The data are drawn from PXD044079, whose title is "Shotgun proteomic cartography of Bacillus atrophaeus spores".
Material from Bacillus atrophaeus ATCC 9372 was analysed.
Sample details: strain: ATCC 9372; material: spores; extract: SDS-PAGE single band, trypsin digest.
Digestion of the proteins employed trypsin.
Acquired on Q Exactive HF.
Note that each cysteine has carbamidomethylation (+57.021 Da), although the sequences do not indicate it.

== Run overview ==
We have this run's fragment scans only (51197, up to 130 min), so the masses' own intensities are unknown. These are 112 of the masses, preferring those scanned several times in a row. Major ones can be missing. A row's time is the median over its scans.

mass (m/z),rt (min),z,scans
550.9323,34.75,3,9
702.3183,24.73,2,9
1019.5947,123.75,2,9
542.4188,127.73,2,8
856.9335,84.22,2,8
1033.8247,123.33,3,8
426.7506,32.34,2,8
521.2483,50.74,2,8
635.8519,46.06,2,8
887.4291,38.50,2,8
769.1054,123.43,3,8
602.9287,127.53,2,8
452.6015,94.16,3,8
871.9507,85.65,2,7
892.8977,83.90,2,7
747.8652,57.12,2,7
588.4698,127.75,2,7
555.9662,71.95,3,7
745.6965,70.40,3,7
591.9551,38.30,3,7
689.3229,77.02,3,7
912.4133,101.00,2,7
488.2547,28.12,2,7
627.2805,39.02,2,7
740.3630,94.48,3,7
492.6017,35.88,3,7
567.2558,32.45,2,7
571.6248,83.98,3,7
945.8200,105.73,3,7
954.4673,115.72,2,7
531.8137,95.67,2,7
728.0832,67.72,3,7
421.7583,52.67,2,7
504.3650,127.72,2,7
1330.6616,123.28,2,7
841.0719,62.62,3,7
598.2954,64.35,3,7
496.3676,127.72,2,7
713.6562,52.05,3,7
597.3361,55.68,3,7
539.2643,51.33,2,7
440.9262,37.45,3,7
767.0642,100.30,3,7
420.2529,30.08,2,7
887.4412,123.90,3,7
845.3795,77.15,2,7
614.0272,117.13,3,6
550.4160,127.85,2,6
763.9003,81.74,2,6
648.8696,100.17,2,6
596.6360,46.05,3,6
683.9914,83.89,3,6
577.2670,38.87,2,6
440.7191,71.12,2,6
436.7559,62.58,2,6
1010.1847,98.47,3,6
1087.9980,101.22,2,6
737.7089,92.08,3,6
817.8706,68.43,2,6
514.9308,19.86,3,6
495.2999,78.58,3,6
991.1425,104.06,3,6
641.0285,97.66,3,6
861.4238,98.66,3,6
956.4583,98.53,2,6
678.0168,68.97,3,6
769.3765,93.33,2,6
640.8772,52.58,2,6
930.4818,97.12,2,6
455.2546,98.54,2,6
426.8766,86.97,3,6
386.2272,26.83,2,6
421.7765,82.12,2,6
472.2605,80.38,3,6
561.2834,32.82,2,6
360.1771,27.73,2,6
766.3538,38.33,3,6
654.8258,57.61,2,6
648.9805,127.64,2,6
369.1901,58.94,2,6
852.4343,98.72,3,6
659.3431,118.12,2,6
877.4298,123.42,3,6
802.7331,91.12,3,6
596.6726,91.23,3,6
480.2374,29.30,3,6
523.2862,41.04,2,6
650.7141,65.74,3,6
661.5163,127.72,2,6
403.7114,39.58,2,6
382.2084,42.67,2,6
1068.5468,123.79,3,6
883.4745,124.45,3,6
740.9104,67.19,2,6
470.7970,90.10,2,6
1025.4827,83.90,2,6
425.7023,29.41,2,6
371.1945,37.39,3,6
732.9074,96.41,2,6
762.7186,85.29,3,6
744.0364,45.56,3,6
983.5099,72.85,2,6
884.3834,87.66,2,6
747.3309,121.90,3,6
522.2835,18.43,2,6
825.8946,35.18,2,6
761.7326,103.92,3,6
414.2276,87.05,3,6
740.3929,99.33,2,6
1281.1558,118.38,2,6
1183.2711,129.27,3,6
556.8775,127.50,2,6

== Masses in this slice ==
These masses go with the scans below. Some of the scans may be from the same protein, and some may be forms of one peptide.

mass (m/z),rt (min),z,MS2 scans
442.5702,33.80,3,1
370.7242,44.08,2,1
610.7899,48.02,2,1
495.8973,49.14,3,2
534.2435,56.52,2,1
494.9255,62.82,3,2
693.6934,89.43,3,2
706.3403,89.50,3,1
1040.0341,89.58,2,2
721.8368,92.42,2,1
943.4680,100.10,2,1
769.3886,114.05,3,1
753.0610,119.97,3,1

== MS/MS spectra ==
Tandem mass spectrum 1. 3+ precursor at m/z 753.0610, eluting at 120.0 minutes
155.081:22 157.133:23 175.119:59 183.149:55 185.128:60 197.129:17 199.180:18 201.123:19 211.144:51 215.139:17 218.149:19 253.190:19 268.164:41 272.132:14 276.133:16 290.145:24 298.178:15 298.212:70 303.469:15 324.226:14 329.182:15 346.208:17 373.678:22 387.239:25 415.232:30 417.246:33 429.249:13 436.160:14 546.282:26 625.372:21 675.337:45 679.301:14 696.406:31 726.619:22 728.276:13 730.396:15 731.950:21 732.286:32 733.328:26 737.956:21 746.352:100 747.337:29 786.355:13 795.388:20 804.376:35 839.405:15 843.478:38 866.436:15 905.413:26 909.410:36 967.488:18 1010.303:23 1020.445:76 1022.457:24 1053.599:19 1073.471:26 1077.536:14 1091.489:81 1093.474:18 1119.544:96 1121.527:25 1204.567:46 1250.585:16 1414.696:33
Fragment ions: 218.149 -> y2, 346.208 -> y3, 417.246 -> y4, 546.282 -> y5, 675.337 -> y6, 804.376 -> y7, 905.413 -> y8, 1020.445 -> y9, 1091.489 -> y10, 1204.567 -> y11, 1414.696 -> y13, 866.436 -> y16^2, 185.128 -> b2, 298.212 -> b3, 429.249 -> b4, 696.406 -> b7, 843.478 -> b8, 1053.599 -> b10, 201.123 -> y2-NH3, 329.182 -> y3-NH3, 786.355 -> y7-H2O, 1073.471 -> y10-H2O, 157.133 -> a2, 155.081 -> int. PG, 183.149 -> int. PI-CO, 211.144 -> int. PI, 268.164 -> int. PGI, 324.226 -> int. PII, 415.232 -> int. PGIF, 625.372 -> int. PGIFPI
Top hit: IAIMPGIFPIIADTEEEAQAK
Certainty: near certain
From: Monooxygenase (BATR1942_20545, A0ABM5M4U0)

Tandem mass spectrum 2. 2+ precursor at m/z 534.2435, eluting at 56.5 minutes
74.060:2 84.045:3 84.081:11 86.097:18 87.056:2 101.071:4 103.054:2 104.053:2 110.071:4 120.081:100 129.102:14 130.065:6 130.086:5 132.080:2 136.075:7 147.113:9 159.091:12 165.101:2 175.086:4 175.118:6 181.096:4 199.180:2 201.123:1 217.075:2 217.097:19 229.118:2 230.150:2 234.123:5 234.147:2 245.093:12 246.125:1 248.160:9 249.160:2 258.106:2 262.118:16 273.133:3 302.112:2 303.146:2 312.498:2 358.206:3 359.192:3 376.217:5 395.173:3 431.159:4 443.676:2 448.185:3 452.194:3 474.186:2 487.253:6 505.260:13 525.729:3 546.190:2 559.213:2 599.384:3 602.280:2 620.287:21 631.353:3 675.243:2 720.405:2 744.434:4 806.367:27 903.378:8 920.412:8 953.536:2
Fragment ions: 147.113 -> y1, 248.160 -> y2, 376.217 -> y3, 505.260 -> y4, 620.287 -> y5, 806.367 -> y6, 920.412 -> y7, 262.118 -> b2, 129.102 -> y1-H2O, 130.086 -> y1-NH3, 230.150 -> y2-H2O, 358.206 -> y3-H2O, 359.192 -> y3-NH3, 487.253 -> y4-H2O, 602.280 -> y5-H2O, 395.173 -> y6-NH3^2, 452.194 -> y7-NH3^2, 245.093 -> b2-NH3, 675.243 -> b5-NH3, 234.123 -> a2, 525.729 -> prec-NH3^2, 258.106 -> int. EQ, 302.112 -> int. WD, 474.186 -> int. DEQT, 559.213 -> int. WDEQ, 74.060 -> immonium T, 84.045 -> immonium E-H2O, 84.081 -> immonium K-NH3, 87.056 -> immonium N, 101.071 -> immonium Q, 120.081 -> immonium F, 159.091 -> immonium W
Top hit: FNWDEQTK
Certainty: near certain
From: Glycerol-3-phosphate dehydrogenase (BATR1942_02250, A0ABM5LUL1)

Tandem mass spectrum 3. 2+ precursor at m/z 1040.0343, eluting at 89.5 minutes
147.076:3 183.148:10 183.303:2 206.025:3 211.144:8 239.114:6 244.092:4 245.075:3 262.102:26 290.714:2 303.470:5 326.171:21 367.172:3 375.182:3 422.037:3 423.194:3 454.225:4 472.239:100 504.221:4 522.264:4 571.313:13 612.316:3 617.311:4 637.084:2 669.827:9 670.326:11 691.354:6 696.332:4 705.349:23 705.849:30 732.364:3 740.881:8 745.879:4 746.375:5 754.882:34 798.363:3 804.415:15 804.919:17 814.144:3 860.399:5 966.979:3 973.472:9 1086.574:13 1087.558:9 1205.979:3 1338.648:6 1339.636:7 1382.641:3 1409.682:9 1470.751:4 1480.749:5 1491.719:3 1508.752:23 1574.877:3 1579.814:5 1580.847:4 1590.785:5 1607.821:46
Fragment ions: 147.076 -> y1, 262.102 -> y2, 375.182 -> y3, 472.239 -> y4, 571.313 -> y5, 239.114 -> b2, 367.172 -> b3, 617.311 -> b5, 860.399 -> b7, 973.472 -> b8, 1086.574 -> b9, 612.316 -> b10^2, 1338.648 -> b11, 669.827 -> b11^2, 1409.682 -> b12, 705.349 -> b12^2, 1508.752 -> b13, 754.882 -> b13^2, 1607.821 -> b14, 804.415 -> b14^2, 244.092 -> y2-H2O, 245.075 -> y2-NH3, 454.225 -> y4-H2O, 696.332 -> b12-H2O^2, 1491.719 -> b13-NH3, 745.879 -> b13-H2O^2, 746.375 -> b13-NH3^2, 1590.785 -> b14-NH3, 183.148 -> int. PL-CO, 211.144 -> int. PL, 326.171 -> int. PLD, 423.194 -> int. HDAV, 670.326 -> b11^2 13C, 705.849 -> b12^2 13C, 804.919 -> b14^2 13C
Top hit: HTQHLNELLHDAVVPLDQ
Certainty: near certain
From: Glycerol-3-phosphate dehydrogenase (BATR1942_02250, A0ABM5LUL1)

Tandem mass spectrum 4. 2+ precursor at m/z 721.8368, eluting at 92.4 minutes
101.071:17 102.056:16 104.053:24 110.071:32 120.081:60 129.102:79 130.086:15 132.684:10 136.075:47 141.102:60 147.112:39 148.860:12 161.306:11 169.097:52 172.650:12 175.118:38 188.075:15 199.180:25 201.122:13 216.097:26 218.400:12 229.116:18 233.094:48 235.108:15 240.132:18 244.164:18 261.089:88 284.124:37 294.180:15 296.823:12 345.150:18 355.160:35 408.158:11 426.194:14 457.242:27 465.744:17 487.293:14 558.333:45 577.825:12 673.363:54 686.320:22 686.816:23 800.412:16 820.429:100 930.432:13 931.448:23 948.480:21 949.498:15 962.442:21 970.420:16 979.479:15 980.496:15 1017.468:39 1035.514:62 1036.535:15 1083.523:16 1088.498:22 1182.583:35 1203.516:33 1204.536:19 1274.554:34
Fragment ions: 147.112 -> y1, 294.180 -> y2, 457.242 -> y3, 930.432 -> y7, 1017.468 -> y8, 1088.498 -> y9, 1203.516 -> y10, 1274.554 -> y11, 686.320 -> y12^2, 169.097 -> b2, 240.132 -> b3, 355.160 -> b4, 426.194 -> b5, 129.102 -> y1-H2O, 130.086 -> y1-NH3, 141.102 -> a2, 284.124 -> int. PAD, 104.053 -> immonium M, 120.081 -> immonium F, 136.075 -> immonium Y, 686.816 -> y12^2 13C
Top hit: APADASMNLDYFK
Certainty: near certain
From: Monooxygenase (BATR1942_20545, A0ABM5M4U0)

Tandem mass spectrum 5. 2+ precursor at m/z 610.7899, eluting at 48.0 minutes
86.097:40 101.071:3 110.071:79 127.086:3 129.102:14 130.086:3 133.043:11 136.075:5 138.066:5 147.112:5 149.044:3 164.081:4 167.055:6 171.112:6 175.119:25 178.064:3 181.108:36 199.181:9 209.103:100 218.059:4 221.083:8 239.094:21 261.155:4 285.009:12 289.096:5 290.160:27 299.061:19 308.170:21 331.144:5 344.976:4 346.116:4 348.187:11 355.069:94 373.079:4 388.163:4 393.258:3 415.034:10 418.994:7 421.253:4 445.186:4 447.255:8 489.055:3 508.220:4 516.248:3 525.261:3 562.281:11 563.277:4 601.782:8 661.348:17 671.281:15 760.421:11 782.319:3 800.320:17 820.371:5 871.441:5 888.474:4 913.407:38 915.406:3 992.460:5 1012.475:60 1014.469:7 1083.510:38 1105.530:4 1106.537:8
Fragment ions: 175.119 -> y1, 508.220 -> y4, 671.281 -> y5, 800.320 -> y6, 913.407 -> y7, 1012.475 -> y8, 1083.510 -> y9, 209.103 -> b2, 308.170 -> b3, 421.253 -> b4, 782.319 -> y6-H2O, 290.160 -> b3-H2O, 181.108 -> a2, 393.258 -> a4, 601.782 -> prec-H2O^2, 86.097 -> immonium L/I, 110.071 -> immonium H, 136.075 -> immonium Y
Top hit: HAVIEYMSDR
Certainty: near certain
From: Glycerol-3-phosphate dehydrogenase (BATR1942_02250, A0ABM5LUL1)
Further peaks fit a co-eluting peptide: IGCQVVDVSNK [z=2] - 147.112 -> y1, 171.112 -> b2, 261.155 -> y2, 331.144 -> b3, 348.187 -> y3, 447.255 -> y4, 562.281 -> y5, 661.348 -> y6, 760.421 -> y7, 888.474 -> y8, 1105.530 -> y10

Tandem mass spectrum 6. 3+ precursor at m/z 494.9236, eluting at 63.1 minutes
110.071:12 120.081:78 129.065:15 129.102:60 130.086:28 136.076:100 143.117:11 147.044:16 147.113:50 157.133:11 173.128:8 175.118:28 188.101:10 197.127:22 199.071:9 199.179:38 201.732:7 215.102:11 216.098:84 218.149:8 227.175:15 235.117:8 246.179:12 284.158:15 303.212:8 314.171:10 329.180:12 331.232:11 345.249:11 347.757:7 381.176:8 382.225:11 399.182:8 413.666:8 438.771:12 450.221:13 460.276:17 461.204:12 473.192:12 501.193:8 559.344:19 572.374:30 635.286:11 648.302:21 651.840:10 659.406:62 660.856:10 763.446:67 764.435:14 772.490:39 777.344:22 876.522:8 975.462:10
Fragment ions: 147.113 -> y1, 246.179 -> y2, 345.249 -> y3, 173.128 -> y3^2, 460.276 -> y4, 559.344 -> y5, 648.302 -> b5, 777.344 -> b6, 129.102 -> y1-H2O, 130.086 -> y1-NH3, 651.840 -> y11-NH3^2, 314.171 -> int. VDV, 120.081 -> immonium F, 136.076 -> immonium Y
Top hit: YQRAEEFVDVVK
Certainty: near certain
From: Monooxygenase (BATR1942_20545, A0ABM5M4U0)

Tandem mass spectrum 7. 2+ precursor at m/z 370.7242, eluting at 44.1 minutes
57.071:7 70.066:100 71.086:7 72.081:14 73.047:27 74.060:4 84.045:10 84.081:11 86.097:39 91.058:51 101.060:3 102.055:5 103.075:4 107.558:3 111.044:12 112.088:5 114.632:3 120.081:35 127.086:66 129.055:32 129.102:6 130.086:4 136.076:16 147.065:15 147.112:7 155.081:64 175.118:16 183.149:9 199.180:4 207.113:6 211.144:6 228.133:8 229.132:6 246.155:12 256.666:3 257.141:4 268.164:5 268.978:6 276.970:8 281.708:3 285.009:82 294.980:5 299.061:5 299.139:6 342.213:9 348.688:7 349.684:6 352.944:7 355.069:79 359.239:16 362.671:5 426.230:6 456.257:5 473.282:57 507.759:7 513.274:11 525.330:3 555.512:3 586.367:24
Fragment ions: 175.118 -> y1, 246.155 -> y2, 359.239 -> y3, 473.282 -> y4, 586.367 -> y5, 342.213 -> y6^2, 155.081 -> b2, 268.164 -> b3, 229.132 -> y2-NH3, 456.257 -> y4-NH3, 127.086 -> a2, 183.149 -> int. PL-CO, 211.144 -> int. PL, 228.133 -> int. LN, 70.066 -> immonium P, 86.097 -> immonium L/I, 112.088 -> immonium R-NH3
Top hit: GPLNIAR
Certainty: near certain
From: Monooxygenase (BATR1942_20545, A0ABM5M4U0)

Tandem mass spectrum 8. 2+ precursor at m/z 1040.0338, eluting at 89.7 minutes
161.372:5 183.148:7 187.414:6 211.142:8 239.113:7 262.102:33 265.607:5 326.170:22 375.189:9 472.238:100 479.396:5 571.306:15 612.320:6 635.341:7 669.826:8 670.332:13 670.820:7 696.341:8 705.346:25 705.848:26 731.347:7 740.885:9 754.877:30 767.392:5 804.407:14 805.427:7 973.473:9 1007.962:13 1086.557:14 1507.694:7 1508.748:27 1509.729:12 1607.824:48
The same precursor as scan 3 and at about the same time. The peaks in common include that scan's b13, b13^2, b14, b14^2, y2, y3, y4 and y5.
Fragment ions: 262.102 -> y2, 375.189 -> y3, 472.238 -> y4, 571.306 -> y5, 239.113 -> b2, 731.347 -> b6, 973.473 -> b8, 1086.557 -> b9, 612.320 -> b10^2, 669.826 -> b11^2, 705.346 -> b12^2, 1508.748 -> b13, 754.877 -> b13^2, 1607.824 -> b14, 804.407 -> b14^2, 696.341 -> b12-H2O^2, 183.148 -> int. PL-CO, 211.142 -> int. PL, 326.170 -> int. PLD, 705.848 -> b12^2 13C
Top hit: HTQHLNELLHDAVVPLDQ
Certainty: near certain
From: Glycerol-3-phosphate dehydrogenase (BATR1942_02250, A0ABM5LUL1)

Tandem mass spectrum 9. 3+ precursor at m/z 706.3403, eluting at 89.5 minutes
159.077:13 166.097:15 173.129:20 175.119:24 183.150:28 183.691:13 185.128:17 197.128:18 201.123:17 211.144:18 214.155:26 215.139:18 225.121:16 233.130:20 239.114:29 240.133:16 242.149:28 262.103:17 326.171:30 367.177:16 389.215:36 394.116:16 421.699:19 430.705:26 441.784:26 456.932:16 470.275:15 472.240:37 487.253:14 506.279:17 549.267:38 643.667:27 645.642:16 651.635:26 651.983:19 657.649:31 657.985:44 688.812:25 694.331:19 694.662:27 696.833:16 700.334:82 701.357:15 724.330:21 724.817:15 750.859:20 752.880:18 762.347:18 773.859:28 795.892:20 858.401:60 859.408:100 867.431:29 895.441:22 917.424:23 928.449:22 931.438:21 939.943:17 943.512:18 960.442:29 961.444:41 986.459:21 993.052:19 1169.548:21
Relative to scan 3, the neutral mass is about 37.95 Da heavier. Shared peaks include scan 3's b2, b3, y2 and y4. Shifted by that mass, divided by the ion's charge: scan 3's b11^2 to 688.812, b12^2 to 724.330, b13^2 to 773.859.
Fragment ions: 262.103 -> y2, 472.240 -> y4, 750.859 -> y13^2, 939.943 -> y16^2, 239.114 -> b2, 367.177 -> b3, 430.705 -> b7^2, 487.253 -> b8^2, 688.812 -> b11^2, 724.330 -> b12^2, 773.859 -> b13^2, 928.449 -> b16^2, 931.438 -> y16-NH3^2, 421.699 -> b7-H2O^2, 700.334 -> prec-H2O^3, 326.171 -> int. PLD
Top hit: HTQHLNELLHDAVVPLDQ + a calcium ion in place of two protons (+37.947 Da) (site open)
Certainty: very likely
From: Glycerol-3-phosphate dehydrogenase (BATR1942_02250, A0ABM5LUL1)

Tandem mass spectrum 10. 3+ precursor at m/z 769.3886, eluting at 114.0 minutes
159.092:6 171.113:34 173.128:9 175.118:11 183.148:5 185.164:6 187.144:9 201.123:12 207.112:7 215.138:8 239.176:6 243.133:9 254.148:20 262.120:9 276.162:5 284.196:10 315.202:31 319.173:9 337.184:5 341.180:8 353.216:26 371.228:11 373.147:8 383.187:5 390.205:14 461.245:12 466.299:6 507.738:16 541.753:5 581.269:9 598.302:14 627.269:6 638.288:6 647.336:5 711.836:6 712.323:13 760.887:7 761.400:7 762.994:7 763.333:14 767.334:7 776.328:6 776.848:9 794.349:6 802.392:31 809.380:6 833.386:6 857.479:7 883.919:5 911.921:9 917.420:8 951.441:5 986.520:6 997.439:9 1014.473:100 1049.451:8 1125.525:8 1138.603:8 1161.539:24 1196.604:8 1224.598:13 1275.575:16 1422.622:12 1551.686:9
Fragment ions: 175.118 -> y1, 276.162 -> y2, 390.205 -> y3, 461.245 -> y4, 598.302 -> y5, 802.392 -> y7, 917.420 -> y8, 1014.473 -> y9, 507.738 -> y9^2, 1161.539 -> y10, 581.269 -> y10^2, 1275.575 -> y11, 638.288 -> y11^2, 711.836 -> y12^2, 1551.686 -> y13, 911.921 -> y16^2, 171.113 -> b2, 284.196 -> b3, 371.228 -> b4, 997.439 -> y9-NH3, 767.334 -> y13-H2O^2, 353.216 -> b4-H2O, 466.299 -> b5-H2O, 173.128 -> int. LS-CO, 187.144 -> int. TI-CO, 201.123 -> int. LS, 215.138 -> int. TI, 243.133 -> int. IE
Top hit: AVLSLGTIEFNFPDGFHANTR
Certainty: near certain
From: Member of the processed secretome (BATR1942_16815, A0ABM5M2I9)

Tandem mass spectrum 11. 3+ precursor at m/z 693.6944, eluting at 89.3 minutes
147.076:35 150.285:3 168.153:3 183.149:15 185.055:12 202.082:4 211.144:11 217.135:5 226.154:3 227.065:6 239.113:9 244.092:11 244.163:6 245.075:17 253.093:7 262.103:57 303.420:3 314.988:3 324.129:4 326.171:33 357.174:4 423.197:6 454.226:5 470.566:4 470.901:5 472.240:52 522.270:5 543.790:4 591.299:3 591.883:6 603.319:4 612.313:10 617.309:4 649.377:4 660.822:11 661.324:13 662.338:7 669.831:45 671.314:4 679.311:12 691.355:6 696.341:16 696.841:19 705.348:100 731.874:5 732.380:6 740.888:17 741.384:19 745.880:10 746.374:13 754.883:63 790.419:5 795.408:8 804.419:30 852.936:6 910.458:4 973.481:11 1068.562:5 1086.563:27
Same neutral mass as scan 3, at another charge and at about the same time. Recurring here: that scan's b10^2, b11^2, b12^2, b13^2, b14^2, y1, y2 and y4.
Fragment ions: 147.076 -> y1, 262.103 -> y2, 472.240 -> y4, 731.874 -> y13^2, 239.113 -> b2, 617.309 -> b5, 973.481 -> b8, 1086.563 -> b9, 543.790 -> b9^2, 612.313 -> b10^2, 669.831 -> b11^2, 705.348 -> b12^2, 754.883 -> b13^2, 804.419 -> b14^2, 852.936 -> b15^2, 244.092 -> y2-H2O, 245.075 -> y2-NH3, 357.174 -> y3-H2O, 454.226 -> y4-H2O, 1068.562 -> b9-H2O, 603.319 -> b10-H2O^2, 660.822 -> b11-H2O^2, 661.324 -> b11-NH3^2, 696.341 -> b12-H2O^2, 696.841 -> b12-NH3^2, 745.880 -> b13-H2O^2, 746.374 -> b13-NH3^2, 795.408 -> b14-H2O^2, 183.149 -> int. PL-CO, 211.144 -> int. PL, 253.093 -> int. HD, 324.129 -> int. HDA, 326.171 -> int. PLD, 423.197 -> int. HDAV, 732.380 -> y13^2 13C
Top hit: HTQHLNELLHDAVVPLDQ
Certainty: near certain
From: Glycerol-3-phosphate dehydrogenase (BATR1942_02250, A0ABM5LUL1)

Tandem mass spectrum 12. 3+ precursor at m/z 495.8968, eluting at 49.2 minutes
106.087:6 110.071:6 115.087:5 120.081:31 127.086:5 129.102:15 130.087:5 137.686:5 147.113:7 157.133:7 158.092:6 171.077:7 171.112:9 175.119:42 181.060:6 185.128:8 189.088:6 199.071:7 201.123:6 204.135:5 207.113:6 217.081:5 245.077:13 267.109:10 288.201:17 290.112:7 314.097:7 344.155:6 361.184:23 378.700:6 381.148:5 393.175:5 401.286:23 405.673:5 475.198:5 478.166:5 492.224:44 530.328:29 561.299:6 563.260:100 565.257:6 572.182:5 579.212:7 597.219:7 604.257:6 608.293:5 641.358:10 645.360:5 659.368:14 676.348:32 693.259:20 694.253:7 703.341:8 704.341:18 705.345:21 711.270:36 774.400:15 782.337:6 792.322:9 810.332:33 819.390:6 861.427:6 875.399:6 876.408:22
Fragment ions: 175.119 -> y1, 361.184 -> y3, 492.224 -> y4, 563.260 -> y5, 676.348 -> y6, 267.109 -> b2, 381.148 -> b3, 597.219 -> b5, 711.270 -> b6, 810.332 -> b7, 405.673 -> b7^2, 158.092 -> y1-NH3, 344.155 -> y3-NH3, 475.198 -> y4-NH3, 478.166 -> b4-H2O, 579.212 -> b5-H2O, 290.112 -> b5-H2O^2, 693.259 -> b6-H2O, 792.322 -> b7-H2O, 157.133 -> int. LA-CO, 185.128 -> int. LA, 110.071 -> immonium H
Top hit: EHNDTNVLAMGER
Certainty: near certain
From: Ribose-5-phosphate isomerase B (BATR1942_16420, A0ABM5M268)
Further peaks fit a co-eluting peptide: ESDEELLR [z=2] - 217.081 -> b2, 288.201 -> y2, 401.286 -> y3, 530.328 -> y4, 659.368 -> y5, 774.400 -> y6, 861.427 -> y7

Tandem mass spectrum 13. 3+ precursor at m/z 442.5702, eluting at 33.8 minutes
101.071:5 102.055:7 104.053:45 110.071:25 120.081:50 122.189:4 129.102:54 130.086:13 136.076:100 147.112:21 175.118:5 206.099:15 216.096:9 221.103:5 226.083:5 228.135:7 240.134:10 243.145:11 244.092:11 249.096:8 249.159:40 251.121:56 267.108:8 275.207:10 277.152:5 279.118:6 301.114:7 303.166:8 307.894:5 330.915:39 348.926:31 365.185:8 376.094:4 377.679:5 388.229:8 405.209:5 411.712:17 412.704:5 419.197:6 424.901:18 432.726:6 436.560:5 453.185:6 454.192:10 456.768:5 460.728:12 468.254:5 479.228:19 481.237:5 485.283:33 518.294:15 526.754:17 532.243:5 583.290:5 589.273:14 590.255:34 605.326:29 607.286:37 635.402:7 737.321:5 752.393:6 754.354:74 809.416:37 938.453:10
Fragment ions: 175.118 -> y1, 388.229 -> y3, 485.283 -> y4, 243.145 -> y4^2, 456.768 -> y8^2, 267.108 -> b2, 468.254 -> y4-NH3, 249.096 -> b2-H2O, 453.185 -> b4-H2O, 412.704 -> b7-NH3^2, 102.055 -> a1, 110.071 -> immonium H, 120.081 -> immonium F
Top hit: EHFGLEKPVNR
Certainty: near certain
From: Monooxygenase (BATR1942_20545, A0ABM5M4U0)
Further peaks fit a co-eluting peptide: YLNEGFSGGEKK [z=3] - 147.112 -> y1, 275.207 -> y2, 277.152 -> b2, 518.294 -> y5, 605.326 -> y6, 752.393 -> y7, 809.416 -> y8, 938.453 -> y9

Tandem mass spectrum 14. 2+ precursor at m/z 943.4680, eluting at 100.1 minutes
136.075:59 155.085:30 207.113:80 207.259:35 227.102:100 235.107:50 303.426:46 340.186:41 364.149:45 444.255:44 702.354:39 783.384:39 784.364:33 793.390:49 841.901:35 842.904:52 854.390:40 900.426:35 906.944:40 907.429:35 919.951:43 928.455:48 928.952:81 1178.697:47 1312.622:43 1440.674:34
Fragment ions: no assignments
Top hit: none found

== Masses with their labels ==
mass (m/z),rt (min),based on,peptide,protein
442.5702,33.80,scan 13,EHFGLEKPVNR,Monooxygenase (A0ABM5M4U0)
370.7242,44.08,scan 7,GPLNIAR,Monooxygenase (A0ABM5M4U0)
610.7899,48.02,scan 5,HAVIEYMSDR,Glycerol-3-phosphate dehydrogenase (A0ABM5LUL1)
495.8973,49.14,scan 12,EHNDTNVLAMGER,Ribose-5-phosphate isomerase B (A0ABM5M268)
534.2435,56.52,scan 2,FNWDEQTK,Glycerol-3-phosphate dehydrogenase (A0ABM5LUL1)
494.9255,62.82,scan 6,YQRAEEFVDVVK,Monooxygenase (A0ABM5M4U0)
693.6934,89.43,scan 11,HTQHLNELLHDAVVPLDQ,Glycerol-3-phosphate dehydrogenase (A0ABM5LUL1)
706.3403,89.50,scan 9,"HTQHLNELLHDAVVPLDQ, carrying a calcium ion in place of two protons (+37.947 Da) at an undetermined site",Glycerol-3-phosphate dehydrogenase (A0ABM5LUL1)
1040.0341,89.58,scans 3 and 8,HTQHLNELLHDAVVPLDQ,Glycerol-3-phosphate dehydrogenase (A0ABM5LUL1)
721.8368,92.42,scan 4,APADASMNLDYFK,Monooxygenase (A0ABM5M4U0)
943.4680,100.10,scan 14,unknown,-
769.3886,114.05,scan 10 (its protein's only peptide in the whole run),AVLSLGTIEFNFPDGFHANTR,Member of the processed secretome (A0ABM5M2I9) (rests on one peptide)
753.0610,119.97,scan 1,IAIMPGIFPIIADTEEEAQAK,Monooxygenase (A0ABM5M4U0)

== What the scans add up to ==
- Scans 1, 4, 6, 7 and 13: 5 peptides of Monooxygenase (BATR1942_20545, A0ABM5M4U0). These scans cover residues 29-41, 150-161, 201-207, 266-286 and 428-438 of its 441 residues.
- Scans 2, 3, 5, 8, 9 and 11: 3 peptides of Glycerol-3-phosphate dehydrogenase (BATR1942_02250, A0ABM5LUL1). These scans cover residues 517-534 and 537-554 of its 554 residues.